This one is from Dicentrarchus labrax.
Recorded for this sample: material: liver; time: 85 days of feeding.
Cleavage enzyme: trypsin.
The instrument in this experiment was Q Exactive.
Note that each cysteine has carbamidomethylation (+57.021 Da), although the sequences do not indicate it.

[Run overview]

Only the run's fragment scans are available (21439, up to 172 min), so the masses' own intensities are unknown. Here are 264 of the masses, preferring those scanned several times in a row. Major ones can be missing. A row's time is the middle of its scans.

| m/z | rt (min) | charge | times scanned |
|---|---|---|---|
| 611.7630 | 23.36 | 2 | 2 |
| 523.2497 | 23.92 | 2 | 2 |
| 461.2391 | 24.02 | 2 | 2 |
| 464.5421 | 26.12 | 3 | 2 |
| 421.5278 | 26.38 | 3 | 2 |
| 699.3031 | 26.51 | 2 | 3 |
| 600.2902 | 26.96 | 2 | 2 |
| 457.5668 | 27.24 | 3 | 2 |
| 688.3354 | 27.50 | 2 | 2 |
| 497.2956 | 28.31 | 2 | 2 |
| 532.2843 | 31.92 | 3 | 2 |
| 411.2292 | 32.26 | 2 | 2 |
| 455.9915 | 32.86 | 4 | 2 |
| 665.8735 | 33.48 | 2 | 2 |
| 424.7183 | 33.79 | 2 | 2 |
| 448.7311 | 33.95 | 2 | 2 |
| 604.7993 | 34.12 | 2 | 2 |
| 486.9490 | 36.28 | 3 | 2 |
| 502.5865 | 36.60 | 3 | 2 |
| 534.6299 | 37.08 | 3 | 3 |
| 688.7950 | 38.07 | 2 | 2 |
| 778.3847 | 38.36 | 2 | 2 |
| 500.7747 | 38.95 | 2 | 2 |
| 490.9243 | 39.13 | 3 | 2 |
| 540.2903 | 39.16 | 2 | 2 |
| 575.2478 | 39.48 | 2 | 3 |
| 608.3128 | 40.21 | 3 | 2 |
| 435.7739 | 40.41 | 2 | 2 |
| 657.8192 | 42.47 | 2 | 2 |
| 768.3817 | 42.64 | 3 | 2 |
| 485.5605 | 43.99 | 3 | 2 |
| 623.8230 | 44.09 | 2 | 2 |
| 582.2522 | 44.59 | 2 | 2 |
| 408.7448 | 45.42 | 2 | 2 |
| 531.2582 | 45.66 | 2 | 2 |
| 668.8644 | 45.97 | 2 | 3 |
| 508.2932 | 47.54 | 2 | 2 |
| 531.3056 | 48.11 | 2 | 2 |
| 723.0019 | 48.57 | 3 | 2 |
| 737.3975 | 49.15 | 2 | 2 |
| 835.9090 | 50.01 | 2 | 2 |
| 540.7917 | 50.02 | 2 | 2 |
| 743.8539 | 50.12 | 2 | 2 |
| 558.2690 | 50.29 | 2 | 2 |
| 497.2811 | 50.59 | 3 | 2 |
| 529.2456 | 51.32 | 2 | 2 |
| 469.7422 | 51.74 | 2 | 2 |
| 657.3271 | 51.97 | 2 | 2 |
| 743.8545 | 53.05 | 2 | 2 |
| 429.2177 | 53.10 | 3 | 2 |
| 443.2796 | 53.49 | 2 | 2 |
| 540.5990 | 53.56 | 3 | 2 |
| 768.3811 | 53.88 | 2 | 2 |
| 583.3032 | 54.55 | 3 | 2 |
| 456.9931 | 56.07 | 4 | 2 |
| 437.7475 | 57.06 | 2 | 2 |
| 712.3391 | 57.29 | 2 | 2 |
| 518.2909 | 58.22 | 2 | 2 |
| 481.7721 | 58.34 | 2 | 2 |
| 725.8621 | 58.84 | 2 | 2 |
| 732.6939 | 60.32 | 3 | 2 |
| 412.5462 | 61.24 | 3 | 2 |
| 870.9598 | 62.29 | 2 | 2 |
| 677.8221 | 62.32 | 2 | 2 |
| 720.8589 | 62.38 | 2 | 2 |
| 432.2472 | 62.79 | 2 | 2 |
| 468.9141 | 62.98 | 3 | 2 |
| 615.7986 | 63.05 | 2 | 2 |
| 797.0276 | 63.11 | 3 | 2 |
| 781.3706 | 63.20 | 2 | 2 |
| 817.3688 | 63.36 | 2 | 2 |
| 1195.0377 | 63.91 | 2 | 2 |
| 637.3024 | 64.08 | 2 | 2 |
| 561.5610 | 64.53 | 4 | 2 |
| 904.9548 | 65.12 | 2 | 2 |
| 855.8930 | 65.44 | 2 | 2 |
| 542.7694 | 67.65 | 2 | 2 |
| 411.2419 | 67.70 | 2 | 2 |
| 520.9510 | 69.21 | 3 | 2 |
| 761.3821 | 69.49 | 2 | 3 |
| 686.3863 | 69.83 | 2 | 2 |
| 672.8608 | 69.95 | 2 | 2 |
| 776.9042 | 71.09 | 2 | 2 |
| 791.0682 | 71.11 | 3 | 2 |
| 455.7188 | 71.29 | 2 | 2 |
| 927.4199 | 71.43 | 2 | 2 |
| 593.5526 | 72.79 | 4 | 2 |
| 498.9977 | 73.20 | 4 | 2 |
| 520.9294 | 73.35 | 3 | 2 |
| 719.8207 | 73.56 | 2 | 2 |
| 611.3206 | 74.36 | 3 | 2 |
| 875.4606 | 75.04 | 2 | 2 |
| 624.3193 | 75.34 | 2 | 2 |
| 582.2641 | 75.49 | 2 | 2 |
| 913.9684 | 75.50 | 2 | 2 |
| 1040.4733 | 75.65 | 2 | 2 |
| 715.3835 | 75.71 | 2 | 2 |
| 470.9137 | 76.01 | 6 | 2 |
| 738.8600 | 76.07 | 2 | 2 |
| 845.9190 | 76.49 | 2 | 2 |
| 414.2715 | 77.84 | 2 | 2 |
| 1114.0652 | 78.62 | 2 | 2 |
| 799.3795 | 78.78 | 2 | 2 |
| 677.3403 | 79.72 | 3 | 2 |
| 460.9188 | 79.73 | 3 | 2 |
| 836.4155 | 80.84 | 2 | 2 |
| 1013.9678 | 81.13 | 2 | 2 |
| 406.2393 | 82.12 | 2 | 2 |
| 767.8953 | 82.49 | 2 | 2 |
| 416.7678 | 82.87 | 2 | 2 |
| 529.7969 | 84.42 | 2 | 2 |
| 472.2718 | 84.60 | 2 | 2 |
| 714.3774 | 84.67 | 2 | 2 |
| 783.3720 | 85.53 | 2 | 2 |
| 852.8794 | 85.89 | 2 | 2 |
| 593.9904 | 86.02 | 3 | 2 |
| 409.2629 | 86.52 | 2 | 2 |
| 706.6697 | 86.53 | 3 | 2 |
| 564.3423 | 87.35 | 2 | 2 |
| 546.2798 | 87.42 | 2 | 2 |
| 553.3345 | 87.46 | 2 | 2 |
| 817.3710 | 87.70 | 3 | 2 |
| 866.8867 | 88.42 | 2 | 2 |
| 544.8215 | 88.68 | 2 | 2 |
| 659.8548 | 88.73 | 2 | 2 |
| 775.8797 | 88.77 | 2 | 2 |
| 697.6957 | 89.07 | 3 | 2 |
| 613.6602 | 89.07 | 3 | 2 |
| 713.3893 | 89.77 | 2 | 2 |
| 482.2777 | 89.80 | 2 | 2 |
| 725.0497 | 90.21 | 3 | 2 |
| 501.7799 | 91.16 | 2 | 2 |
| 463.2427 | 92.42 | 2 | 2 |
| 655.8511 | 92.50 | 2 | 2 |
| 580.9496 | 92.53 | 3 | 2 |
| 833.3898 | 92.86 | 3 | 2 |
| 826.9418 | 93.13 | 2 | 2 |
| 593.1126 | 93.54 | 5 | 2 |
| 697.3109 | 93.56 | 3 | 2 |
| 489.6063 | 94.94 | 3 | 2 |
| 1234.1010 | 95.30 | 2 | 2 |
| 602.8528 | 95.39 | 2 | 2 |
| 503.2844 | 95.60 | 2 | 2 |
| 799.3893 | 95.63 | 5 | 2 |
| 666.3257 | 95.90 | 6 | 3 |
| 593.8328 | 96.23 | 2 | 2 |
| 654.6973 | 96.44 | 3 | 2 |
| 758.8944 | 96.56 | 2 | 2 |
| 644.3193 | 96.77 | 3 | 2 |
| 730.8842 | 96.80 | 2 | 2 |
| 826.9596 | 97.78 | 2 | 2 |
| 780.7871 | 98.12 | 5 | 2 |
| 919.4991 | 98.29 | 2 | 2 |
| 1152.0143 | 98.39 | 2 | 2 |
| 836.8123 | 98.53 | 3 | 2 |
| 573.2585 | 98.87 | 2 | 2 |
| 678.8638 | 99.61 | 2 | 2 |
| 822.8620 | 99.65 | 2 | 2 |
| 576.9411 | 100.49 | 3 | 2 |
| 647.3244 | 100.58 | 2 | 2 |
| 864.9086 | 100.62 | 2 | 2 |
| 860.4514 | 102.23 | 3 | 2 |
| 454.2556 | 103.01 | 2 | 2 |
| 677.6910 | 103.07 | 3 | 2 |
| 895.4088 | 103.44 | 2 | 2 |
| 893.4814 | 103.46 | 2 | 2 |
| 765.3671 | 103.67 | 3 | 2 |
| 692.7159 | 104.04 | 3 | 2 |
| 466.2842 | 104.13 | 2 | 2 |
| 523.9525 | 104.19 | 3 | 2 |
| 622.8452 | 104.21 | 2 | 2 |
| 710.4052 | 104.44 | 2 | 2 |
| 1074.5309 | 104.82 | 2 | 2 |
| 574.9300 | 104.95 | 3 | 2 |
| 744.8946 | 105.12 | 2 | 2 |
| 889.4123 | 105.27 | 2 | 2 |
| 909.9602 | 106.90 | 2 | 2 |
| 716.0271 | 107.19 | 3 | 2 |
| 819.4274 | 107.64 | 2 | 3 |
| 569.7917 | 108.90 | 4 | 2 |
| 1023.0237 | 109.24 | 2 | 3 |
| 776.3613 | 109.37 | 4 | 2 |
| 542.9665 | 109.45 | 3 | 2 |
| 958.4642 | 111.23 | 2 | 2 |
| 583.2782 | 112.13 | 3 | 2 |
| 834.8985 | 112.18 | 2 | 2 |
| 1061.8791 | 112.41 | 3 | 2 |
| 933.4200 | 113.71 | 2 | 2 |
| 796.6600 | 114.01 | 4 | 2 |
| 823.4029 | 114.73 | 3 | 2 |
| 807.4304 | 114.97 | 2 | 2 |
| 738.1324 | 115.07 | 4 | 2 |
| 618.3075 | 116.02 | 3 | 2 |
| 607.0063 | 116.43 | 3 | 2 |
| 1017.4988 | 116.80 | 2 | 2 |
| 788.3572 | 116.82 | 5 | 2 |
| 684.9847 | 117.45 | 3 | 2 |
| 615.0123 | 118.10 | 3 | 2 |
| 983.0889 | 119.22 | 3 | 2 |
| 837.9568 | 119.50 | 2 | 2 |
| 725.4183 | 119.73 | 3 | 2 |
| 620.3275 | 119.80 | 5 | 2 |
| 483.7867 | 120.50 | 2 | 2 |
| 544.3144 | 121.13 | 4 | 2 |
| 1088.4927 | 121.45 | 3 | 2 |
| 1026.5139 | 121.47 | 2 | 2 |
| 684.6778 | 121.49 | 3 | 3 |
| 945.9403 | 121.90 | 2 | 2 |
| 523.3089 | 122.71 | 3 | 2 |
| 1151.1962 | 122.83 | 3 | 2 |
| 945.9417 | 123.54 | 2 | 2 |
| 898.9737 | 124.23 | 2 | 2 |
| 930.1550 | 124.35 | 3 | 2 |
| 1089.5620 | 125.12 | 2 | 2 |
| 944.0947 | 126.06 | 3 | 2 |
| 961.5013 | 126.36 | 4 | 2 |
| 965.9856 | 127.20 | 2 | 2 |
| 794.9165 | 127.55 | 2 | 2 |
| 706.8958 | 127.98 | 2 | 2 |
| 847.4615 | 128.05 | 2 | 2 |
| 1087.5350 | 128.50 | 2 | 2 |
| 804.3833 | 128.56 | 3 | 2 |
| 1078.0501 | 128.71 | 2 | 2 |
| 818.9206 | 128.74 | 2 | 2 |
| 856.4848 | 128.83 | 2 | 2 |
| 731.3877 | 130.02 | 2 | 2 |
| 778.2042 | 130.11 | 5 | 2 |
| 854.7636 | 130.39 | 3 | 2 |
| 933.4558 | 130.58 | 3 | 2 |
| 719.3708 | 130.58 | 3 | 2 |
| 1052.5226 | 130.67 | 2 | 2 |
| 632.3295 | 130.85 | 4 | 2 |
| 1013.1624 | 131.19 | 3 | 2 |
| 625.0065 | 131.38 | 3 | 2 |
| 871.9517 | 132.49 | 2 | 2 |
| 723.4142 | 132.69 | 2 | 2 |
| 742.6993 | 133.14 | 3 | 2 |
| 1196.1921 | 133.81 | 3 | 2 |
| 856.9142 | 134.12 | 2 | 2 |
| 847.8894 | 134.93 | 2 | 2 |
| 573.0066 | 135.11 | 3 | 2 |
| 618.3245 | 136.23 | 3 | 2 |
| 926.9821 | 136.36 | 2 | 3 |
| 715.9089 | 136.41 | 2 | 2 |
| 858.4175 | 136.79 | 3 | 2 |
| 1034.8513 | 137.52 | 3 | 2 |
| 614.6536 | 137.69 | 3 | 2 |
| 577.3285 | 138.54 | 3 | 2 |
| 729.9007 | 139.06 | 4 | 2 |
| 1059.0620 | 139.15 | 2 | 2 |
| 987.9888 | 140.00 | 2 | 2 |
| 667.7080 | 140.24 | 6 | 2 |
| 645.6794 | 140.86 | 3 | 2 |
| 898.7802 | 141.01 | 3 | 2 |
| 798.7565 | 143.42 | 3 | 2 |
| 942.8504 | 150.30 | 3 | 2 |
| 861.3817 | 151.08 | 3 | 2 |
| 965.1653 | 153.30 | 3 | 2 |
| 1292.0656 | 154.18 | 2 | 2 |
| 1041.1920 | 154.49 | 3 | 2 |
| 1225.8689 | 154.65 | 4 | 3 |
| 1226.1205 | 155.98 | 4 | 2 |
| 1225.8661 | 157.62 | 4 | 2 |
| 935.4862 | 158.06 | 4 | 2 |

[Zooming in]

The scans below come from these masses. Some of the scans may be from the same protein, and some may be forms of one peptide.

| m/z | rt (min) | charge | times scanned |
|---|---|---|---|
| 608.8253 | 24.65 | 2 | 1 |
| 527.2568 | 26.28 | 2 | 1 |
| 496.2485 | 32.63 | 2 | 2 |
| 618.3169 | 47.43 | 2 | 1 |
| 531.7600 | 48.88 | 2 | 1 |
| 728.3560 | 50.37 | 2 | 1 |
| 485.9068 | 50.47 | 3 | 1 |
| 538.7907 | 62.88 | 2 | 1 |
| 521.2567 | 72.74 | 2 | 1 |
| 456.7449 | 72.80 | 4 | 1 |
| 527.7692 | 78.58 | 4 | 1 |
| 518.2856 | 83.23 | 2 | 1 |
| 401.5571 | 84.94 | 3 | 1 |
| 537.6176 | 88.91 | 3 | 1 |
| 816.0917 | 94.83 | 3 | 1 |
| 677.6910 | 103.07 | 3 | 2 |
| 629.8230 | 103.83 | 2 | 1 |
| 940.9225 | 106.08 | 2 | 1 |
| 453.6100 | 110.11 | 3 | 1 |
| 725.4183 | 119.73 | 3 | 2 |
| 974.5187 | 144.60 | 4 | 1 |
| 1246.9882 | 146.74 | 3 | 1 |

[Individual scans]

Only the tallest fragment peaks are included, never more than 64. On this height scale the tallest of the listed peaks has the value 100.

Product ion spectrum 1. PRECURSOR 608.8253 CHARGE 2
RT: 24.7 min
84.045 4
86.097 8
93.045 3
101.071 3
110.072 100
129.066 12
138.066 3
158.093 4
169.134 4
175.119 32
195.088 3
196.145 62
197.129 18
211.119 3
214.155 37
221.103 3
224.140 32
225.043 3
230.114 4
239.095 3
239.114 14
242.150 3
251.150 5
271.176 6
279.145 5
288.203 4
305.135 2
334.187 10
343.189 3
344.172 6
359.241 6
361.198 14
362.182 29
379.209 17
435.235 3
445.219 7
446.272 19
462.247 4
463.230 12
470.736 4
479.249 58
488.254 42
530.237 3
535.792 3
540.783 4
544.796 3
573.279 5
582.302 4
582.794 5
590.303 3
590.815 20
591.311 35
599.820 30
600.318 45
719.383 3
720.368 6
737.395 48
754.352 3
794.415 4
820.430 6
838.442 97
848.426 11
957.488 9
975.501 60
Assigned peaks:
| m/z | ion |
|---|---|
| 84.045 | imm Q-NH3 |
| 86.097 | imm L/I |
| 101.071 | a1 |
| 110.072 | imm H |
| 158.093 | y1-NH3 |
| 175.119 | y1 |
| 211.119 | internal HT-CO |
| 214.155 | a2 |
| 221.103 | internal HT-H2O |
| 224.140 | b2-H2O |
| 230.114 | internal TQ |
| 239.114 | internal HT |
| 242.150 | b2 |
| 251.150 | internal IH |
| 271.176 | y2-NH3 |
| 288.203 | y2 |
| 359.241 | y3 |
| 361.198 | b3-H2O |
| 362.182 | b3-NH3 |
| 379.209 | b3 |
| 446.272 | y4 |
| 462.247 | b4-H2O |
| 463.230 | b4-NH3 |
| 479.249 | y8-H2O 2+ |
| 488.254 | y8 2+ |
| 530.237 | internal HTQY |
| 535.792 | y9-H2O 2+ |
| 544.796 | y9 2+ |
| 590.303 | b5-H2O |
| 599.820 | precursor-H2O 2+ |
| 600.318 | precursor-NH3 2+ |
| 719.383 | y6-H2O |
| 720.368 | y6-NH3 |
| 737.395 | y6 |
| 754.352 | b6-NH3 |
| 820.430 | y7-H2O |
| 838.442 | y7 |
| 957.488 | y8-H2O |
| 975.501 | y8 |
Rank 1: QIHTQYSALR [0.99]
Source protein: 4-hydroxyphenylpyruvate dioxygenase (hpda, A0A8C4GVK9)

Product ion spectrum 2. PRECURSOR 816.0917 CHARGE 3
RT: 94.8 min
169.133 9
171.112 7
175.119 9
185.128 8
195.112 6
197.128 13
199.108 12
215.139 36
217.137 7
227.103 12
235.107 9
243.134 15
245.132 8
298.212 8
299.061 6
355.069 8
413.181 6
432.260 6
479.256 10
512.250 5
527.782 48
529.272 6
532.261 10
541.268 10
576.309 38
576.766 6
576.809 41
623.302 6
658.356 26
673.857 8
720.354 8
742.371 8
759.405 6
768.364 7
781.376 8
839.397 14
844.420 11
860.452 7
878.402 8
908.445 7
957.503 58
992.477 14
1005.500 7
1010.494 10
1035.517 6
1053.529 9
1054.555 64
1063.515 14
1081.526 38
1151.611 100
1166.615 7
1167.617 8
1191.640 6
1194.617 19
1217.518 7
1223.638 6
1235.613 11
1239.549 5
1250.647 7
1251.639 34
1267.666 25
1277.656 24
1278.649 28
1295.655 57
Assigned peaks:
| m/z | ion |
|---|---|
| 171.112 | internal TP-CO |
| 185.128 | internal AL |
| 195.112 | internal PP |
| 199.108 | internal TP |
| 215.139 | a2 |
| 227.103 | internal PE |
| 243.134 | b2 |
| 413.181 | internal PEW |
| 432.260 | y3 |
| 479.256 | y8 2+ |
| 512.250 | internal PEWV |
| 527.782 | y9 2+ |
| 532.261 | b10-H2O 2+ |
| 541.268 | b10 2+ |
| 576.309 | y10 2+ |
| 576.809 | y10 2+ isotope |
| 623.302 | internal PPTTPE |
| 658.356 | y5 |
| 742.371 | b6 |
| 759.405 | y6 |
| 781.376 | b7-H2O |
| 860.452 | y7 |
| 957.503 | y8 |
| 992.477 | b9-H2O |
| 1010.494 | b9 |
| 1053.529 | a10 |
| 1054.555 | y9 |
| 1063.515 | b10-H2O |
| 1081.526 | b10 |
| 1151.611 | y10 |
| 1166.615 | a11 |
| 1167.617 | a11 isotope |
| 1194.617 | b11 |
| 1223.638 | precursor 2+ |
| 1267.666 | a12 |
| 1277.656 | b12-H2O |
| 1278.649 | b12-H2O isotope |
| 1295.655 | b12 |
Rank 1: EILDRDGPNALTPPPTTPEWVK [0.99]
Source protein: Sodium/potassium-transporting ATPase subunit alpha (A0A0H4U807)

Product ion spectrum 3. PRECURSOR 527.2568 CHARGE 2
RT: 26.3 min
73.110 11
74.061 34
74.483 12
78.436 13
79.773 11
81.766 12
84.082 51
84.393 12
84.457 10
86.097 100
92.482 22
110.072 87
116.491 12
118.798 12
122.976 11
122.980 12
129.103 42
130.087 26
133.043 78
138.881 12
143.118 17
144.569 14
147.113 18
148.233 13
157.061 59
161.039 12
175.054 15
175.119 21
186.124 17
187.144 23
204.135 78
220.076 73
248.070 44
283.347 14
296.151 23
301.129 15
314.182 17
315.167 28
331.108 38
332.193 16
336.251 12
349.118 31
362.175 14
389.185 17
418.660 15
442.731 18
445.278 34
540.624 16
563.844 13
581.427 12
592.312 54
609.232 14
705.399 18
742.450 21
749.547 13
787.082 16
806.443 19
Assigned peaks:
| m/z | ion |
|---|---|
| 74.061 | imm T |
| 84.082 | imm K-NH3 |
| 86.097 | imm L/I |
| 129.103 | y1-H2O |
| 130.087 | y1-NH3 |
| 133.043 | a1 |
| 147.113 | y1 |
| 186.124 | y2-H2O |
| 204.135 | y2 |
| 220.076 | a2 |
| 248.070 | b2 |
| 314.182 | y3-H2O |
| 315.167 | y3-NH3 |
| 331.108 | b3-H2O |
| 332.193 | y3 |
| 349.118 | b3 |
| 362.175 | internal TIM(ox) |
| 389.185 | internal M(ox)IQ |
| 445.278 | y4 |
| 592.312 | y5 |
| 705.399 | y6 |
| 742.450 | y7-CH4SO |
| 806.443 | y7 |
Rank 1: CSTIM(ox)IQGK [0.99]
Source protein: Sodium/potassium-transporting ATPase subunit alpha (A0A0H4U807)

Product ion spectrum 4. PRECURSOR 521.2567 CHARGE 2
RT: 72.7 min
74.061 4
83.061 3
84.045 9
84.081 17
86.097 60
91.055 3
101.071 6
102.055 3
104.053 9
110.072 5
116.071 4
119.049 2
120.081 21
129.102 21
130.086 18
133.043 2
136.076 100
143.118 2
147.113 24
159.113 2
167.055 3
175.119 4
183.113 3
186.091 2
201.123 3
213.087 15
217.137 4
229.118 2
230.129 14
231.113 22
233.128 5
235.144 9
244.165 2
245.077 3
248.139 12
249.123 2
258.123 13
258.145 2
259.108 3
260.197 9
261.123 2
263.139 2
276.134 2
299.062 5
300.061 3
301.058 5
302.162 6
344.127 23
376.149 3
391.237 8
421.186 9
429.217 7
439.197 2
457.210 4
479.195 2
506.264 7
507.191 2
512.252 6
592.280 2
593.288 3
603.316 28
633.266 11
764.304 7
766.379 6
Assigned peaks:
| m/z | ion |
|---|---|
| 84.045 | imm Q-NH3 |
| 84.081 | imm K-NH3 |
| 86.097 | imm L/I |
| 101.071 | a1 |
| 104.053 | imm M |
| 120.081 | imm F |
| 129.102 | y1-H2O |
| 130.086 | y1-NH3 |
| 136.076 | imm Y |
| 147.113 | y1 |
| 213.087 | internal PD |
| 233.128 | internal YP-CO |
| 248.139 | a2 |
| 258.123 | b2-H2O |
| 259.108 | b2-NH3 |
| 260.197 | y2 |
| 261.123 | internal YP |
| 276.134 | b2 |
| 302.162 | y5 2+ |
| 344.127 | internal PDM |
| 376.149 | internal YPD |
| 391.237 | y3 |
| 421.186 | b3-H2O |
| 439.197 | b3 |
| 457.210 | internal PDMI |
| 506.264 | y4 |
| 507.191 | internal YPDM |
| 512.252 | precursor-H2O 2+ |
| 603.316 | y5 |
| 633.266 | b5-H2O |
| 764.304 | b6-H2O |
| 766.379 | y6 |
Rank 1: QFYPDMIK [0.99]
Source protein: Methanethiol oxidase (selenbp1, A0A8C4DN00)

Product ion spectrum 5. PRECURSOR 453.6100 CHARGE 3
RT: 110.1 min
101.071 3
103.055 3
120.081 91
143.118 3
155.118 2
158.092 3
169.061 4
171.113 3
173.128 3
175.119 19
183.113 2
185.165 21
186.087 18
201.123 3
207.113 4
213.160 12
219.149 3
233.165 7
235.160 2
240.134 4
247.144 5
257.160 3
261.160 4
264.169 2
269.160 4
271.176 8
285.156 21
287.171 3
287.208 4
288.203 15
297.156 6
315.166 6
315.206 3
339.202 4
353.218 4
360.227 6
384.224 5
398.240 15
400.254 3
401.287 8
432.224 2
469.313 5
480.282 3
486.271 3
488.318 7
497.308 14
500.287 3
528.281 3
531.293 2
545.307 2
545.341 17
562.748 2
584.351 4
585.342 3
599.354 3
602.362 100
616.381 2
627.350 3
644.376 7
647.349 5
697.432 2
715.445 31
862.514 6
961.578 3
Assigned peaks:
| m/z | ion |
|---|---|
| 101.071 | imm Q |
| 120.081 | imm F |
| 143.118 | internal LG-CO |
| 158.092 | y1-NH3 |
| 171.113 | internal LG |
| 173.128 | internal SI-CO |
| 175.119 | y1 |
| 183.113 | internal SI-H2O |
| 185.165 | a2 |
| 186.087 | internal GQ |
| 201.123 | internal SI |
| 213.160 | b2 |
| 219.149 | internal VF-CO |
| 233.165 | internal FL-CO |
| 247.144 | internal VF |
| 261.160 | internal FL |
| 264.169 | y5-H2O 2+ |
| 271.176 | y2-NH3 |
| 285.156 | internal VGQ |
| 288.203 | y2 |
| 315.166 | internal LGGS |
| 360.227 | internal VFL |
| 384.224 | internal VGQV |
| 398.240 | b4 |
| 401.287 | y3 |
| 432.224 | internal GQVF |
| 469.313 | a5 |
| 480.282 | b5-NH3 |
| 488.318 | y4 |
| 497.308 | b5 |
| 545.341 | y5 |
| 584.351 | y6-H2O |
| 602.362 | y6 |
| 616.381 | a6 |
| 627.350 | b6-NH3 |
| 644.376 | b6 |
| 697.432 | y7-H2O |
| 715.445 | y7 |
| 862.514 | y8 |
| 961.578 | y9 |
Rank 1: LVGQVFLGGSIIR [0.99]
Source protein: Methanethiol oxidase (selenbp1, A0A8C4DN00)

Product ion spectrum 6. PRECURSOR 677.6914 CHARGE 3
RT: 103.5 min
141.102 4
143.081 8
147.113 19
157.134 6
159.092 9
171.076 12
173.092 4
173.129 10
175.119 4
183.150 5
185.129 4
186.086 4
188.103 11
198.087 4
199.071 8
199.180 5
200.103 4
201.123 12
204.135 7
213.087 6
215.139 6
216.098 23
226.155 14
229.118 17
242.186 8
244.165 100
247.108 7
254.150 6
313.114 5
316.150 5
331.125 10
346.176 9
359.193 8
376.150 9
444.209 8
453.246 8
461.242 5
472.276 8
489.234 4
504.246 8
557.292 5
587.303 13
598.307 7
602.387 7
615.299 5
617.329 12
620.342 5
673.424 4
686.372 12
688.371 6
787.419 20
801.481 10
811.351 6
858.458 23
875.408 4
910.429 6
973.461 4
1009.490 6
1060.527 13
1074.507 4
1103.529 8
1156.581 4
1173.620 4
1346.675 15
Assigned peaks:
| m/z | ion |
|---|---|
| 147.113 | y1 |
| 157.134 | internal LA-CO |
| 173.092 | internal AT |
| 173.129 | internal TV-CO |
| 185.129 | internal LA |
| 188.103 | a2 |
| 198.087 | b2-H2O |
| 199.071 | b2-NH3 |
| 201.123 | internal TV |
| 213.087 | internal PD |
| 216.098 | b2 |
| 226.155 | y2-H2O |
| 229.118 | internal DI |
| 242.186 | internal LK |
| 244.165 | y2 |
| 313.114 | b3-H2O |
| 316.150 | internal TVD |
| 331.125 | b3 |
| 359.193 | y3 |
| 376.150 | internal PDY |
| 444.209 | b4 |
| 472.276 | y4 |
| 489.234 | internal PDYL |
| 504.246 | internal KPDY |
| 557.292 | b5 |
| 587.303 | y5 |
| 686.372 | y6 |
| 787.419 | y7 |
| 858.458 | y8 |
| 1060.527 | b9 |
| 1156.581 | b10-NH3 |
| 1173.620 | b10 |
| 1346.675 | y12 |
Rank 1: NTDILKPDYLATVDIDPK [0.99]
Source protein: Methanethiol oxidase (selenbp1, A0A8C4DN00)

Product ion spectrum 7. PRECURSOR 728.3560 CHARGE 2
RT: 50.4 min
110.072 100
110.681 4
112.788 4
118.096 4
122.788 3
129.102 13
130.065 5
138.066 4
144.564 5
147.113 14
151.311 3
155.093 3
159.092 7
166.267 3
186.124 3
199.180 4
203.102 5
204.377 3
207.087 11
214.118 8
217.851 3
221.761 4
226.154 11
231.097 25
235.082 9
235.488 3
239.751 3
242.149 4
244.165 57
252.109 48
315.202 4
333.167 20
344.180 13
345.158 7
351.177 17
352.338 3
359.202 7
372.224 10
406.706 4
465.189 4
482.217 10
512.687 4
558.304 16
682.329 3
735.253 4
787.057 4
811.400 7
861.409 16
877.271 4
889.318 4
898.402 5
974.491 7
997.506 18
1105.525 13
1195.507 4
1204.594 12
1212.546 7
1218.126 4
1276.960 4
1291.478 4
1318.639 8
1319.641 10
Assigned peaks:
| m/z | ion |
|---|---|
| 110.072 | imm H |
| 129.102 | y1-H2O |
| 147.113 | y1 |
| 159.092 | imm W |
| 186.124 | internal NV-CO |
| 214.118 | internal NV |
| 226.154 | y2-H2O |
| 235.082 | b2-NH3 |
| 244.165 | y2 |
| 252.109 | b2 |
| 315.202 | y3 |
| 333.167 | b3-H2O |
| 344.180 | y6 2+ |
| 345.158 | internal NVM |
| 351.177 | b3 |
| 372.224 | y4 |
| 465.189 | b4-NH3 |
| 482.217 | b4 |
| 558.304 | y5 |
| 682.329 | b6 |
| 861.409 | y8 |
| 898.402 | b8 |
| 974.491 | y9 |
| 1105.525 | y10 |
| 1204.594 | y11 |
| 1212.546 | b11 |
| 1318.639 | y12 |
| 1319.641 | y12 isotope |
Rank 1: HNVMISSEWGAPK [0.99]
Source protein: Methanethiol oxidase (selenbp1, A0A8C4DN00)

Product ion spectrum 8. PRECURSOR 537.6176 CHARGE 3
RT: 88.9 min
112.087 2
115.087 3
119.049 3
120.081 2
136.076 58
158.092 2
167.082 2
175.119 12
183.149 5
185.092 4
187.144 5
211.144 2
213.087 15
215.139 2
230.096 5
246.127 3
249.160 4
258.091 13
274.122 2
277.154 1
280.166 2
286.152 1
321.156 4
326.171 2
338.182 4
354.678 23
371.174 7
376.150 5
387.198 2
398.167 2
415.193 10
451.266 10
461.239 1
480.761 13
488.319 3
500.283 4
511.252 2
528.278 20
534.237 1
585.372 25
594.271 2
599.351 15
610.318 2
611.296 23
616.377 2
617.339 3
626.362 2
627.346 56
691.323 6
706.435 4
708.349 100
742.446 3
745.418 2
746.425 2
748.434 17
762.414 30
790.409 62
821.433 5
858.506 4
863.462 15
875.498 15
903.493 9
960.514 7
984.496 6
Assigned peaks:
| m/z | ion |
|---|---|
| 112.087 | imm R-NH3 |
| 136.076 | imm Y |
| 158.092 | y1-NH3 |
| 175.119 | y1 |
| 183.149 | internal LP-CO |
| 211.144 | internal LP |
| 230.096 | internal PC-CO |
| 246.127 | internal CI-CO |
| 249.160 | internal YL-CO |
| 258.091 | internal PC |
| 274.122 | internal CI |
| 277.154 | internal YL |
| 286.152 | b2 |
| 321.156 | y2-NH3 |
| 338.182 | y2 |
| 354.678 | y5 2+ |
| 371.174 | internal LPC |
| 387.198 | a3 |
| 398.167 | b3-NH3 |
| 415.193 | b3 |
| 451.266 | y3 |
| 500.283 | a4 |
| 511.252 | b4-NH3 |
| 528.278 | b4 |
| 534.237 | internal YLPC |
| 594.271 | y4-NH3 |
| 599.351 | a5 |
| 610.318 | b5-NH3 |
| 611.296 | y4 |
| 627.346 | b5 |
| 691.323 | y5-NH3 |
| 708.349 | y5 |
| 762.414 | a6 |
| 790.409 | b6 |
| 821.433 | y6 |
| 875.498 | a7 |
| 903.493 | b7 |
| 984.496 | y7 |
Rank 1: REEIVYLPCIYR [0.99]
Source protein: Methanethiol oxidase (selenbp1, A0A8C4DN00)

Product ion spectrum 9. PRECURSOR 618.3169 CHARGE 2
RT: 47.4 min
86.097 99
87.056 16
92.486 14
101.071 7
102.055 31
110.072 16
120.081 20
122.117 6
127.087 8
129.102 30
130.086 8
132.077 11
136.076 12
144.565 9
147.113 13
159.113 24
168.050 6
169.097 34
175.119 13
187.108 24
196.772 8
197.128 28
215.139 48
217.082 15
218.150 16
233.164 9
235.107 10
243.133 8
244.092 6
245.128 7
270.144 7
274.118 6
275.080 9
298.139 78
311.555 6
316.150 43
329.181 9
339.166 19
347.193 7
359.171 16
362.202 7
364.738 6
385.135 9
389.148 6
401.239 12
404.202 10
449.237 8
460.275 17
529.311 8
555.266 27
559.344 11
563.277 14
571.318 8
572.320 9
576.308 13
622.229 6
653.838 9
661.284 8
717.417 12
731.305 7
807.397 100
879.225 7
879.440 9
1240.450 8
Assigned peaks:
| m/z | ion |
|---|---|
| 86.097 | imm L/I |
| 87.056 | imm N |
| 102.055 | imm E |
| 120.081 | imm F |
| 129.102 | y1-H2O |
| 130.086 | y1-NH3 |
| 147.113 | y1 |
| 159.113 | a2 |
| 169.097 | b2-H2O |
| 187.108 | b2 |
| 215.139 | internal EI-CO |
| 217.082 | internal SE |
| 243.133 | internal EI |
| 245.128 | internal PF |
| 298.139 | b3-H2O |
| 316.150 | b3 |
| 359.171 | internal PFN |
| 362.202 | y3 |
| 404.202 | y7 2+ |
| 449.237 | y4 |
| 563.277 | y5 |
| 807.397 | y7 |
Rank 1: VSEIPFNSTNK [0.99]
Source protein: Sodium/potassium-transporting ATPase subunit alpha (A0A0H4U807)

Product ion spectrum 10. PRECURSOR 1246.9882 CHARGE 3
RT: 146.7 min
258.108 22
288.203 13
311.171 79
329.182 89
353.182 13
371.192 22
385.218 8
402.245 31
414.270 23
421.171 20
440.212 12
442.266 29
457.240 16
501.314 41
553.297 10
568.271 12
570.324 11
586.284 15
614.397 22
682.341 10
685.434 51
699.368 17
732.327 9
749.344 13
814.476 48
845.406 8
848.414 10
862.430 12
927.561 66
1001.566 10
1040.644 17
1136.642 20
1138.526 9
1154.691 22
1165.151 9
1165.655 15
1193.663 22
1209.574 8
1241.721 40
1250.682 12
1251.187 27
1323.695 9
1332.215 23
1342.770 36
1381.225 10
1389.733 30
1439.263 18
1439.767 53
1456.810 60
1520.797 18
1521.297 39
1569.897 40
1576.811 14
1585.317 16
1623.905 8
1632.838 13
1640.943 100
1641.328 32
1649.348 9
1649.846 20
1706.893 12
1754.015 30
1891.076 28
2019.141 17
Assigned peaks:
| m/z | ion |
|---|---|
| 258.108 | internal QE |
| 288.203 | y2 |
| 311.171 | b3-H2O |
| 329.182 | b3 |
| 353.182 | internal IQE-H2O |
| 371.192 | internal IQE |
| 385.218 | y3-NH3 |
| 402.245 | y3 |
| 414.270 | a4 |
| 421.171 | internal QEY |
| 442.266 | b4 |
| 457.240 | internal SQIQ |
| 501.314 | y4 |
| 553.297 | b5-NH3 |
| 570.324 | b5 |
| 614.397 | y5 |
| 682.341 | b6-NH3 |
| 685.434 | y6 |
| 699.368 | b6 |
| 814.476 | y7 |
| 845.406 | b7-NH3 |
| 862.430 | b7 |
| 927.561 | y8 |
| 1001.566 | y18-NH3 2+ |
| 1040.644 | y9 |
| 1136.642 | y21 2+ |
| 1154.691 | y10 |
| 1165.151 | y22 2+ |
| 1165.655 | y22 2+ isotope |
| 1193.663 | y23 2+ |
| 1241.721 | y11 |
| 1250.682 | y24 2+ |
| 1251.187 | y24 2+ isotope |
| 1323.695 | y25-NH3 2+ |
| 1332.215 | y25 2+ |
| 1342.770 | y12 |
| 1381.225 | y26-NH3 2+ |
| 1389.733 | y26 2+ |
| 1439.263 | y27 2+ |
| 1439.767 | y27 2+ isotope |
| 1456.810 | y13 |
| 1520.797 | y28 2+ |
| 1521.297 | y28 2+ isotope |
| 1569.897 | y14 |
| 1576.811 | y29-NH3 2+ |
| 1585.317 | y29 2+ |
| 1623.905 | y15-NH3 |
| 1640.943 | y15 |
| 1649.348 | y30 2+ |
| 1649.846 | y30 2+ isotope |
| 1754.015 | y16 |
| 1891.076 | y17 |
| 2019.141 | y18 |
Rank 1: ISQIQEYVDYNGGPGVQHIALNTSNIIEAIVNLR [0.99]
Source protein: 4-hydroxyphenylpyruvate dioxygenase (hpda, A0A8C4GVK9)

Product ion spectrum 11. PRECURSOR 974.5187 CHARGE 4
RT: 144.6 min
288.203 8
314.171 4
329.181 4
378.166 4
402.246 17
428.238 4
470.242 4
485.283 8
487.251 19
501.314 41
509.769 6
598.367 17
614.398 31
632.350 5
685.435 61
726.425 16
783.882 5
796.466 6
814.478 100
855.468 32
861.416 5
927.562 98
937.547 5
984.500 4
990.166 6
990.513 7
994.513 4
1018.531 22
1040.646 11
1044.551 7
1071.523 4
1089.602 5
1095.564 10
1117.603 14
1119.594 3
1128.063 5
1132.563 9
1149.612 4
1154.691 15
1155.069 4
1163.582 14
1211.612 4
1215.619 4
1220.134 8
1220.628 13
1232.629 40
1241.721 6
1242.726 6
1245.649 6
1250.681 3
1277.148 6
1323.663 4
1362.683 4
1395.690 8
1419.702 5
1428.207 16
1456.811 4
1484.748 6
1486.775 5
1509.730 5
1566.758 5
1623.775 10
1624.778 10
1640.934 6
Compared with scan 10, the neutral mass is about 156.10 Da heavier. The peaks in common include that scan's y7, y8, y9, y10, y11, y13, y15 and y24 2+. Moved by the same mass: scan 10's b3 to 485.283 (b4 here), b4 to 598.367 (b5 here), b5 to 726.425 (b6 here), b6 to 855.468 (b7 here), b7 to 1018.531 (b8 here).
Assigned peaks:
| m/z | ion |
|---|---|
| 288.203 | y2 |
| 314.171 | internal IEA |
| 329.181 | internal ISQ |
| 378.166 | internal YVD |
| 402.246 | y3 |
| 428.238 | b7 2+ |
| 485.283 | b4 |
| 501.314 | y4 |
| 509.769 | b8 2+ |
| 598.367 | b5 |
| 614.398 | y5 |
| 632.350 | internal PGVQHI |
| 685.435 | y6 |
| 726.425 | b6 |
| 783.882 | b13 2+ |
| 796.466 | y7-H2O |
| 814.478 | y7 |
| 855.468 | b7 |
| 927.562 | y8 |
| 990.166 | b27 3+ |
| 1018.531 | b8 |
| 1040.646 | y9 |
| 1071.523 | b19 2+ |
| 1089.602 | a9 |
| 1117.603 | b9 |
| 1128.063 | b20 2+ |
| 1154.691 | y10 |
| 1155.069 | b21-NH3 2+ |
| 1163.582 | b21 2+ |
| 1211.612 | b22-NH3 2+ |
| 1220.134 | b22 2+ |
| 1220.628 | b22 2+ isotope |
| 1232.629 | b10 |
| 1241.721 | y11 |
| 1242.726 | y11 isotope |
| 1250.681 | y24 2+ |
| 1277.148 | b23 2+ |
| 1362.683 | b25-NH3 2+ |
| 1395.690 | b11 |
| 1419.702 | b26-NH3 2+ |
| 1428.207 | b26 2+ |
| 1456.811 | y13 |
| 1484.748 | b27 2+ |
| 1509.730 | b12 |
| 1566.758 | b13 |
| 1623.775 | b14 |
| 1624.778 | b14 isotope |
| 1640.934 | y15 |
Rank 1: RISQIQEYVDYNGGPGVQHIALNTSNIIEAIVNLR [0.99]
Source protein: 4-hydroxyphenylpyruvate dioxygenase (hpda, A0A8C4GVK9)

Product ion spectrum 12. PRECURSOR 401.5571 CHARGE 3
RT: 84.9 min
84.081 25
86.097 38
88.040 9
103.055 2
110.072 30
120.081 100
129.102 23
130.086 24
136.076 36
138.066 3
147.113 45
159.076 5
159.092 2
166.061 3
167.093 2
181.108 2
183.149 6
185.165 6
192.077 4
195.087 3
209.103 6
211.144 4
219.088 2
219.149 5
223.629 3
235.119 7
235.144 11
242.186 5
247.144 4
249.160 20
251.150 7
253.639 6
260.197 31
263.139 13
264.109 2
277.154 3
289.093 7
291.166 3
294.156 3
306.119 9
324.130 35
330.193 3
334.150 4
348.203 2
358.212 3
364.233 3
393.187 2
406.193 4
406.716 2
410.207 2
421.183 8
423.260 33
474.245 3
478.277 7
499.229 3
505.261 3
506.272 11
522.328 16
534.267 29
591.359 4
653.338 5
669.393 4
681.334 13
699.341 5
Assigned peaks:
| m/z | ion |
|---|---|
| 84.081 | imm K-NH3 |
| 86.097 | imm L/I |
| 88.040 | a1 |
| 110.072 | imm H |
| 120.081 | imm F |
| 129.102 | y1-H2O |
| 130.086 | y1-NH3 |
| 136.076 | imm Y |
| 147.113 | y1 |
| 159.076 | a2 |
| 181.108 | internal AH-CO |
| 183.149 | internal PL-CO |
| 209.103 | internal AH |
| 211.144 | internal PL |
| 219.149 | internal FV-CO |
| 235.119 | internal HP |
| 235.144 | internal VY-CO |
| 242.186 | y2-H2O |
| 247.144 | internal FV |
| 249.160 | internal YL-CO |
| 260.197 | y2 |
| 263.139 | internal VY |
| 277.154 | internal YL |
| 306.119 | b3-H2O |
| 324.130 | b3 |
| 348.203 | internal HPL |
| 358.212 | internal PLF |
| 393.187 | a4 |
| 410.207 | internal FVY |
| 421.183 | b4 |
| 423.260 | y3 |
| 506.272 | a5 |
| 522.328 | y4 |
| 534.267 | b5 |
| 653.338 | a6 |
| 669.393 | y5 |
| 681.334 | b6 |
Rank 1: DAHPLFVYLK [0.99]
Source protein: Glutathione peroxidase (GPX, E6ZG62)

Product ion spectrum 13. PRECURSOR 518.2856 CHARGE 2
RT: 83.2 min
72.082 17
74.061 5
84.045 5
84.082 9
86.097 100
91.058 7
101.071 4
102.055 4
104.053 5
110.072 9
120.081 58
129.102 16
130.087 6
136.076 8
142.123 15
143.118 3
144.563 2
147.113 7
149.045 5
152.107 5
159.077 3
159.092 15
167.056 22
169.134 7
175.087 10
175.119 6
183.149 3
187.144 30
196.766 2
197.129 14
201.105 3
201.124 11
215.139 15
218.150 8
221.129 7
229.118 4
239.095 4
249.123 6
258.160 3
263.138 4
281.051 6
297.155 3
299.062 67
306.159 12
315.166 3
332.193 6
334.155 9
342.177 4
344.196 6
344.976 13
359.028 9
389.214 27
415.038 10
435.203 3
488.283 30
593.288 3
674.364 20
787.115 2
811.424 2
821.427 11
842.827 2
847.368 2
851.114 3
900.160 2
Assigned peaks:
| m/z | ion |
|---|---|
| 72.082 | imm V |
| 74.061 | imm T |
| 84.082 | imm K-NH3 |
| 86.097 | imm L/I |
| 120.081 | imm F |
| 129.102 | y1-H2O |
| 130.087 | y1-NH3 |
| 147.113 | y1 |
| 159.092 | imm W |
| 187.144 | a2 |
| 197.129 | b2-H2O |
| 201.124 | y2-NH3 |
| 215.139 | b2 |
| 218.150 | y2 |
| 221.129 | internal TF-CO |
| 249.123 | internal TF |
| 306.159 | internal FW-CO |
| 315.166 | y3-NH3 |
| 332.193 | y3 |
| 334.155 | internal FW |
| 342.177 | internal VGNA |
| 344.196 | b3-H2O |
| 389.214 | y4 |
| 435.203 | internal TFW |
| 488.283 | y5 |
| 674.364 | y6 |
| 821.427 | y7 |
Rank 1: LTFWVGNAK [0.99]
Source protein: 4-hydroxyphenylpyruvate dioxygenase (hpda, A0A8C4GVK9)

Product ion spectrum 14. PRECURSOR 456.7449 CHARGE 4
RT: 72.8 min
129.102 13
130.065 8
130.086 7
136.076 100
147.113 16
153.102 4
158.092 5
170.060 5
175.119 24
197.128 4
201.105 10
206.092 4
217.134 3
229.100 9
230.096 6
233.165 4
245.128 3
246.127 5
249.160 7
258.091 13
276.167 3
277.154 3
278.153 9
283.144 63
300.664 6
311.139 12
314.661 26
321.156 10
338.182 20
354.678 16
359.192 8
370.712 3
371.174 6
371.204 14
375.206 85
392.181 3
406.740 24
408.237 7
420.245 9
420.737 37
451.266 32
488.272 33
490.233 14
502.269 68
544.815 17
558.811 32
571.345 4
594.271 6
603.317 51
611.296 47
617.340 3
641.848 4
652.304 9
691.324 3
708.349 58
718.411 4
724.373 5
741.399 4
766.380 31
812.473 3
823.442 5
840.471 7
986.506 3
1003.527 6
Compared with scan 8, this peptide measures about 213.12 Da heavier. Recurring here: scan 8's y1, y2, y3, y4, y5 and y5 2+. Shifted by that mass: scan 8's b4 to 741.399 (b6 here), b5 to 840.471 (b7 here), b6 to 1003.527 (b8 here).
Assigned peaks:
| m/z | ion |
|---|---|
| 136.076 | imm Y |
| 158.092 | y1-NH3 |
| 175.119 | y1 |
| 230.096 | internal PC-CO |
| 249.160 | internal YL-CO |
| 258.091 | internal PC |
| 277.154 | internal YL |
| 314.661 | b5 2+ |
| 321.156 | y2-NH3 |
| 338.182 | y2 |
| 354.678 | y5 2+ |
| 371.174 | internal LPC |
| 371.204 | b6 2+ |
| 420.737 | b7 2+ |
| 451.266 | y3 |
| 502.269 | b8 2+ |
| 558.811 | b9 2+ |
| 594.271 | y4-NH3 |
| 611.296 | y4 |
| 691.324 | y5-NH3 |
| 708.349 | y5 |
| 724.373 | b6-NH3 |
| 741.399 | b6 |
| 812.473 | a7 |
| 823.442 | b7-NH3 |
| 840.471 | b7 |
| 986.506 | b8-NH3 |
| 1003.527 | b8 |
Rank 1: GRREEIVYLPCIYR [0.99]
Source protein: Methanethiol oxidase (selenbp1, A0A8C4DN00)

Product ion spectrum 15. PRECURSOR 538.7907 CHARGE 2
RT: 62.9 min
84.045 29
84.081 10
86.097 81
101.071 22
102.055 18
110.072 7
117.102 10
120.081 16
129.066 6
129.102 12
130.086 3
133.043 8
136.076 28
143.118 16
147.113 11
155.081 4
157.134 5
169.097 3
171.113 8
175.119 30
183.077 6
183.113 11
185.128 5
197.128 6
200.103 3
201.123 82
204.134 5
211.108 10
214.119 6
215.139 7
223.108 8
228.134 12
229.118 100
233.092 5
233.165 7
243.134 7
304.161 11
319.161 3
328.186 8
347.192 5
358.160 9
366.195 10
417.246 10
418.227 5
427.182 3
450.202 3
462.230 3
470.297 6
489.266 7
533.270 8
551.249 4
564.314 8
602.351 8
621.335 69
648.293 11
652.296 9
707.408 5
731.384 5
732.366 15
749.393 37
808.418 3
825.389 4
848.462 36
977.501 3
Assigned peaks:
| m/z | ion |
|---|---|
| 84.045 | imm E-H2O |
| 86.097 | imm L/I |
| 101.071 | imm Q |
| 102.055 | imm E |
| 120.081 | imm F |
| 175.119 | y1 |
| 201.123 | a2 |
| 211.108 | b2-H2O |
| 228.134 | internal VQ |
| 229.118 | b2 |
| 304.161 | y2 |
| 328.186 | b3 |
| 366.195 | y6-H2O 2+ |
| 417.246 | y3 |
| 564.314 | y4 |
| 621.335 | y5 |
| 731.384 | y6-H2O |
| 732.366 | y6-NH3 |
| 749.393 | y6 |
| 848.462 | y7 |
| 977.501 | y8 |
Rank 1: VEVQGFIER [0.99]
Source protein: Malate dehydrogenase (LOC127352788, A0A8C4IFI1)
Further peaks fit a co-eluting peptide: IEDLSQQAQLAAAEK (3+), giving y1 147.113, b2 243.134, y3 347.192, b3 358.160, y4 418.227, y5 489.266, y6 602.351

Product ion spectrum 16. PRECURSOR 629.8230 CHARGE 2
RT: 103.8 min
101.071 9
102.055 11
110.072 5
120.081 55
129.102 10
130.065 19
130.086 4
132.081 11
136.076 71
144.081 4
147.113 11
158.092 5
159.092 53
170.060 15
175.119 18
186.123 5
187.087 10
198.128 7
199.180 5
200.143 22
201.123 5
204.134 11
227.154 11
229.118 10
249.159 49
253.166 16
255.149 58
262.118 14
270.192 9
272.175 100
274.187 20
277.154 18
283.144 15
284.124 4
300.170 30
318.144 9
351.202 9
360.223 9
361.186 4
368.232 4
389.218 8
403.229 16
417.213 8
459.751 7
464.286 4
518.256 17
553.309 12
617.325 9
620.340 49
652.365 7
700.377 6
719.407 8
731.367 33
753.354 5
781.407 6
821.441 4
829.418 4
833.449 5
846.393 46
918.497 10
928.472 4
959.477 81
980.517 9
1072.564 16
Assigned peaks:
| m/z | ion |
|---|---|
| 102.055 | imm E |
| 158.092 | y1-NH3 |
| 159.092 | imm W |
| 175.119 | y1 |
| 272.175 | a2 |
| 274.187 | y2 |
| 300.170 | b2 |
| 403.229 | y3 |
| 518.256 | y4 |
| 617.325 | y5 |
| 731.367 | y6 |
| 846.393 | y7 |
| 959.477 | y8 |
| 1072.564 | y9 |
Rank 1: WLLDNVDEVR [0.99]
Source protein: glycerol kinase (LOC127366199, A0A8C4HTV9)

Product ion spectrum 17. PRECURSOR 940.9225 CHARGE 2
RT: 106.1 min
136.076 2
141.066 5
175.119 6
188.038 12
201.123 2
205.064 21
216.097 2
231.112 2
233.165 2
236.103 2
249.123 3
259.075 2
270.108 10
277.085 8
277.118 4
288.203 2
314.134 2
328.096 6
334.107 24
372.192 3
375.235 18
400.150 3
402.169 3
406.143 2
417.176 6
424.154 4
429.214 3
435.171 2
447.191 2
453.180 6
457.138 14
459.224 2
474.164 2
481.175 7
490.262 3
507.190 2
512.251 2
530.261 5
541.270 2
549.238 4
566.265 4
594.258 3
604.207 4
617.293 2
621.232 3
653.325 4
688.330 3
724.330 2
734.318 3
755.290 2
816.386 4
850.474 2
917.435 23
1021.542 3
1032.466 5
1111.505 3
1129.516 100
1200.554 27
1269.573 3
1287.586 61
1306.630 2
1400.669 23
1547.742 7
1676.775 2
Assigned peaks:
| m/z | ion |
|---|---|
| 136.076 | imm Y |
| 141.066 | b2-CH4SO |
| 175.119 | y1 |
| 201.123 | internal LS |
| 205.064 | b2 |
| 249.123 | internal EF-CO |
| 259.075 | internal M(ox)E-H2O |
| 270.108 | b3-CH4SO |
| 277.085 | internal M(ox)E |
| 277.118 | internal EF |
| 288.203 | y2 |
| 314.134 | internal PDT |
| 334.107 | b3 |
| 375.235 | y3 |
| 406.143 | internal M(ox)EF-H2O |
| 417.176 | b4-CH4SO |
| 424.154 | internal M(ox)EF |
| 453.180 | a4 |
| 481.175 | b4 |
| 490.262 | y4 |
| 530.261 | b5-CH4SO |
| 566.265 | a5 |
| 594.258 | b5 |
| 617.293 | b6-CH4SO |
| 653.325 | y5 |
| 688.330 | b7-CH4SO |
| 734.318 | b7-H2O |
| 755.290 | internal PDTYYD |
| 816.386 | y6 |
| 917.435 | y7 |
| 1032.466 | y8 |
| 1111.505 | y9-H2O |
| 1129.516 | y9 |
| 1200.554 | y10 |
| 1269.573 | y11-H2O |
| 1287.586 | y11 |
| 1400.669 | y12 |
| 1547.742 | y13 |
| 1676.775 | y14 |
Rank 1: GM(ox)EFLSAPDTYYDSLR [0.99]
Source protein: 4-hydroxyphenylpyruvate dioxygenase (hpda, A0A8C4GVK9)

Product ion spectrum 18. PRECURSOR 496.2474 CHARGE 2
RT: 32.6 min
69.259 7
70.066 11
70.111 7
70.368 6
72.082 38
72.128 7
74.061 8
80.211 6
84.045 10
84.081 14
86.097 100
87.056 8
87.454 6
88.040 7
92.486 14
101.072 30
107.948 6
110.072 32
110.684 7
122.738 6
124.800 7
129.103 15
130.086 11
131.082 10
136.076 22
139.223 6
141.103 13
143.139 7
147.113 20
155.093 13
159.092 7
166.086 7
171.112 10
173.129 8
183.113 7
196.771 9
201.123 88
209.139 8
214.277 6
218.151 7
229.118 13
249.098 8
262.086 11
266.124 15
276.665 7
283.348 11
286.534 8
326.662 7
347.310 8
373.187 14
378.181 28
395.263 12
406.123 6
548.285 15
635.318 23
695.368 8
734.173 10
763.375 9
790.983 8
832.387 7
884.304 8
Assigned peaks:
| m/z | ion |
|---|---|
| 84.045 | imm Q-NH3 |
| 84.081 | imm K-NH3 |
| 86.097 | imm L/I |
| 88.040 | a1 |
| 101.072 | imm Q |
| 129.103 | y1-H2O |
| 130.086 | y1-NH3 |
| 147.113 | y1 |
| 201.123 | a2 |
| 218.151 | y2 |
| 229.118 | b2 |
| 373.187 | y7-H2O 2+ |
| 378.181 | y3 |
| 548.285 | y5 |
| 635.318 | y6 |
| 763.375 | y7 |
Rank 1: DIQSGICAK [0.99]
Source protein: Malate dehydrogenase (LOC127352788, A0A8C4IFI1)

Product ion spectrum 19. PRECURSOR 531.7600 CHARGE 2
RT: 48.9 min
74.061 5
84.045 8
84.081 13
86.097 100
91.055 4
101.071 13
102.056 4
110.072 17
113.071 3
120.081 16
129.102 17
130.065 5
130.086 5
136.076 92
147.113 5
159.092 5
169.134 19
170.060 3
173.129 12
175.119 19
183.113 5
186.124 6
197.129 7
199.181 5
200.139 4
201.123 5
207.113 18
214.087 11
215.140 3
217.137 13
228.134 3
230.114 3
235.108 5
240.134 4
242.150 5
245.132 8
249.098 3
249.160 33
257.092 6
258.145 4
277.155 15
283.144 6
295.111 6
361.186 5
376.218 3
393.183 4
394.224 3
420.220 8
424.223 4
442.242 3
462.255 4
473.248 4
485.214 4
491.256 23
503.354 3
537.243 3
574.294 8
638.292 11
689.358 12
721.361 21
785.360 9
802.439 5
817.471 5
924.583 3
Assigned peaks: no assignments
Rank 1: no confident match

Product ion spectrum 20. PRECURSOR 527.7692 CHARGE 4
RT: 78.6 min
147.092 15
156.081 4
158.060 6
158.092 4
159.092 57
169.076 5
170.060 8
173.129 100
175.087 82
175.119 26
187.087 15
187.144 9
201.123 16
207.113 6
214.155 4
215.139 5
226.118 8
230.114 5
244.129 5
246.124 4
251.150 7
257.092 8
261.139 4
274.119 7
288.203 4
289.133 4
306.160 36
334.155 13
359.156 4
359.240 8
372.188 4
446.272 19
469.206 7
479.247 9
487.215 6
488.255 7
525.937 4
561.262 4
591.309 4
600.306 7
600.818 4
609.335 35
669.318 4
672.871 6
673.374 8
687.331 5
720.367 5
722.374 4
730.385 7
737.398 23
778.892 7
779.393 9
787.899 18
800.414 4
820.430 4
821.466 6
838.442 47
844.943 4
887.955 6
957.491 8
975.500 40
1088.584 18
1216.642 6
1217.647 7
Compared with scan 1, this peptide measures about 891.41 Da heavier. Recurring here: scan 1's y1, y2, y3, y4, y6, y7, y8 and y8 2+.
Assigned peaks:
| m/z | ion |
|---|---|
| 158.092 | y1-NH3 |
| 159.092 | imm W |
| 173.129 | internal SI-CO |
| 175.119 | y1 |
| 201.123 | internal SI |
| 230.114 | internal TQ |
| 244.129 | internal DK |
| 246.124 | internal WS-CO |
| 251.150 | internal IH |
| 274.119 | internal WS |
| 288.203 | y2 |
| 306.160 | a2 |
| 334.155 | b2 |
| 359.156 | internal DDK |
| 359.240 | y3 |
| 372.188 | internal DKQ |
| 446.272 | y4 |
| 479.247 | y8-H2O 2+ |
| 487.215 | internal DDKQ |
| 488.255 | y8 2+ |
| 600.306 | y10-NH3 2+ |
| 609.335 | y5 |
| 672.871 | y11 2+ |
| 673.374 | y11 2+ isotope |
| 720.367 | y6-NH3 |
| 730.385 | y12 2+ |
| 737.398 | y6 |
| 778.892 | y13-H2O 2+ |
| 779.393 | y13-NH3 2+ |
| 787.899 | y13 2+ |
| 820.430 | y7-H2O |
| 838.442 | y7 |
| 887.955 | y15 2+ |
| 957.491 | y8-H2O |
| 975.500 | y8 |
| 1088.584 | y9 |
| 1216.642 | y10 |
| 1217.647 | y10 isotope |
Rank 1: FWSIDDKQIHTQYSALR [0.99]
Source protein: 4-hydroxyphenylpyruvate dioxygenase (hpda, A0A8C4GVK9)

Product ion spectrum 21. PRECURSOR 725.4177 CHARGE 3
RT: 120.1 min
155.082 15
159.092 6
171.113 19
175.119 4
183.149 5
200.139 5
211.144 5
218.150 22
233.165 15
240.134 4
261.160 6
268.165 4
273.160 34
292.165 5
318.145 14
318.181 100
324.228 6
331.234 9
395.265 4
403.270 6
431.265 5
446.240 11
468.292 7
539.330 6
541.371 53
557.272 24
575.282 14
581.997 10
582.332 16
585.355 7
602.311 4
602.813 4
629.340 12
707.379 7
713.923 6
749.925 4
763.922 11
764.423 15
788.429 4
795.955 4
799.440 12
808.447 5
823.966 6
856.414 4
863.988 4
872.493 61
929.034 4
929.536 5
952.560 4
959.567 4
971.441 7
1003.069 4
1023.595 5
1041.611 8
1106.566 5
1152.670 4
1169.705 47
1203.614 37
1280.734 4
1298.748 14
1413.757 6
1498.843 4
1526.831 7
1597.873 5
Assigned peaks:
| m/z | ion |
|---|---|
| 155.082 | internal PG |
| 171.113 | b2 |
| 183.149 | internal LP-CO |
| 200.139 | y2-H2O |
| 211.144 | internal LP |
| 218.150 | y2 |
| 233.165 | internal LF-CO |
| 261.160 | internal LF |
| 268.165 | internal LPG |
| 292.165 | internal YK |
| 318.145 | internal PGY |
| 318.181 | b3 |
| 324.228 | internal PLL |
| 331.234 | y3 |
| 395.265 | internal PLLA |
| 403.270 | a4 |
| 431.265 | b4 |
| 446.240 | internal PGYK |
| 541.371 | y5 |
| 575.282 | internal PGYKE |
| 585.355 | y10 2+ |
| 629.340 | internal PLFRD |
| 713.923 | y12 2+ |
| 823.966 | y14 2+ |
| 863.988 | y15-NH3 2+ |
| 872.493 | y15 2+ |
| 929.034 | y16 2+ |
| 929.536 | y16 2+ isotope |
| 959.567 | y8 |
| 1152.670 | y10-NH3 |
| 1169.705 | y10 |
| 1280.734 | y11-H2O |
| 1298.748 | y11 |
Rank 1: GLFLPGYKEPLFRDPLLAK [0.99]
Source protein: 4-hydroxyphenylpyruvate dioxygenase (hpda, A0A8C4GVK9)

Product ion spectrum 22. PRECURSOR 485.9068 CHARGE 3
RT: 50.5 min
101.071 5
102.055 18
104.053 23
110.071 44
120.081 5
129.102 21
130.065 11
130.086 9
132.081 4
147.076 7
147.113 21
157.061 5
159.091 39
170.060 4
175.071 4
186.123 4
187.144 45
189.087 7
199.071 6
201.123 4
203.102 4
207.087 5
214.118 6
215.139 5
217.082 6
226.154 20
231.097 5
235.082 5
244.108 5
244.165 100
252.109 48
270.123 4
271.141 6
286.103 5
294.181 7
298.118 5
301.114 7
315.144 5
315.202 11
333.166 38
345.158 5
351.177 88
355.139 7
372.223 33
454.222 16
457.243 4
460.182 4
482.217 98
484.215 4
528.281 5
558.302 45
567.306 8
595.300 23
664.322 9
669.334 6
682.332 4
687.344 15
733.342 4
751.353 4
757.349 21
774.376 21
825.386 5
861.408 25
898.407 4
Same neutral mass as scan 7, in a different charge state and at about the same time. Shared peaks include that scan's b6, b8, y1, y2, y3, y4, y5 and y8.
Assigned peaks:
| m/z | ion |
|---|---|
| 102.055 | imm E |
| 104.053 | imm M |
| 110.071 | imm H |
| 129.102 | y1-H2O |
| 130.086 | y1-NH3 |
| 147.076 | internal SS-CO |
| 147.113 | y1 |
| 157.061 | internal SS-H2O |
| 159.091 | imm W |
| 175.071 | internal SS |
| 186.123 | internal NV-CO |
| 189.087 | internal SE-CO |
| 199.071 | internal SE-H2O |
| 201.123 | internal IS |
| 214.118 | internal NV |
| 217.082 | internal SE |
| 226.154 | y2-H2O |
| 235.082 | b2-NH3 |
| 244.108 | internal WG |
| 244.165 | y2 |
| 252.109 | b2 |
| 271.141 | y5-NH3 2+ |
| 315.144 | internal WGA |
| 315.202 | y3 |
| 333.166 | b3-H2O |
| 345.158 | internal NVM |
| 351.177 | b3 |
| 372.223 | y4 |
| 454.222 | a4 |
| 460.182 | internal SEWG |
| 482.217 | b4 |
| 558.302 | y5 |
| 567.306 | a5 |
| 595.300 | b5 |
| 664.322 | b6-H2O |
| 669.334 | y6-H2O |
| 682.332 | b6 |
| 687.344 | y6 |
| 751.353 | b7-H2O |
| 757.349 | y7-NH3 |
| 774.376 | y7 |
| 861.408 | y8 |
| 898.407 | b8 |
Rank 1: HNVMISSEWGAPK [0.99]
Source protein: Methanethiol oxidase (selenbp1, A0A8C4DN00)

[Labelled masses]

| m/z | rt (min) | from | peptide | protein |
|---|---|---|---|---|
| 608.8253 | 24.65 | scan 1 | QIHTQYSALR | hpda |
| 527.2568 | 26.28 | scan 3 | CSTIM(ox)IQGK | Sodium/potassium-transporting ATPase subunit alpha (A0A0H4U807) |
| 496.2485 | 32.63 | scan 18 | DIQSGICAK | Malate dehydrogenase (A0A8C4IFI1) |
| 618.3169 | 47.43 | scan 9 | VSEIPFNSTNK | Sodium/potassium-transporting ATPase subunit alpha (A0A0H4U807) |
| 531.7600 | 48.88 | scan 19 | no label | - |
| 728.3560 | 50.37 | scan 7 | HNVMISSEWGAPK | selenbp1 |
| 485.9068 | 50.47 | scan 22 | HNVMISSEWGAPK | selenbp1 |
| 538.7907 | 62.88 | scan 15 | VEVQGFIER | Malate dehydrogenase (A0A8C4IFI1) |
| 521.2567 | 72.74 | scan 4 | QFYPDMIK | selenbp1 |
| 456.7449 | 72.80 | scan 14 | GRREEIVYLPCIYR | selenbp1 |
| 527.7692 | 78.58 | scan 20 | FWSIDDKQIHTQYSALR | hpda |
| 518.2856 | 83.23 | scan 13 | LTFWVGNAK | hpda |
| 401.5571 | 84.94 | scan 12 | DAHPLFVYLK | GPX |
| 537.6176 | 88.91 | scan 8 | REEIVYLPCIYR | selenbp1 |
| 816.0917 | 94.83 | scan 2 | EILDRDGPNALTPPPTTPEWVK | Sodium/potassium-transporting ATPase subunit alpha (A0A0H4U807) |
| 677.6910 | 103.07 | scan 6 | NTDILKPDYLATVDIDPK | selenbp1 |
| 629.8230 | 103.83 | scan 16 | WLLDNVDEVR | glycerol kinase (A0A8C4HTV9) |
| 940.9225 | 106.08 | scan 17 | GM(ox)EFLSAPDTYYDSLR | hpda |
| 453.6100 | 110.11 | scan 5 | LVGQVFLGGSIIR | selenbp1 |
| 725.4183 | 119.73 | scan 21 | GLFLPGYKEPLFRDPLLAK | hpda |
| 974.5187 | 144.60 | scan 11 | RISQIQEYVDYNGGPGVQHIALNTSNIIEAIVNLR | hpda |
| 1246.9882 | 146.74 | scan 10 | ISQIQEYVDYNGGPGVQHIALNTSNIIEAIVNLR | hpda |

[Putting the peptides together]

- Scans 1, 10, 11, 13, 17, 20 and 21: 7 peptides of 4-hydroxyphenylpyruvate dioxygenase (hpda, A0A8C4GVK9). These scans cover residues 22-30, 155-173, 210-226, 249-283 and 286-301 of its 398 residues.
- Scans 2, 3 and 9: 3 peptides of Sodium/potassium-transporting ATPase subunit alpha (A0A0H4U807). These scans cover residues 72-93, 479-489 and 520-528 of its 1025 residues.
- Scans 4, 5, 6, 7, 8, 14 and 22: 6 peptides of Methanethiol oxidase (selenbp1, A0A8C4DN00). These scans cover residues 36-67, 211-223, 361-373 and 428-435 of its 488 residues.
- Scans 15 and 18: 2 peptides of Malate dehydrogenase (LOC127352788, A0A8C4IFI1). These scans cover residues 9-17 and 58-66 of its 361 residues.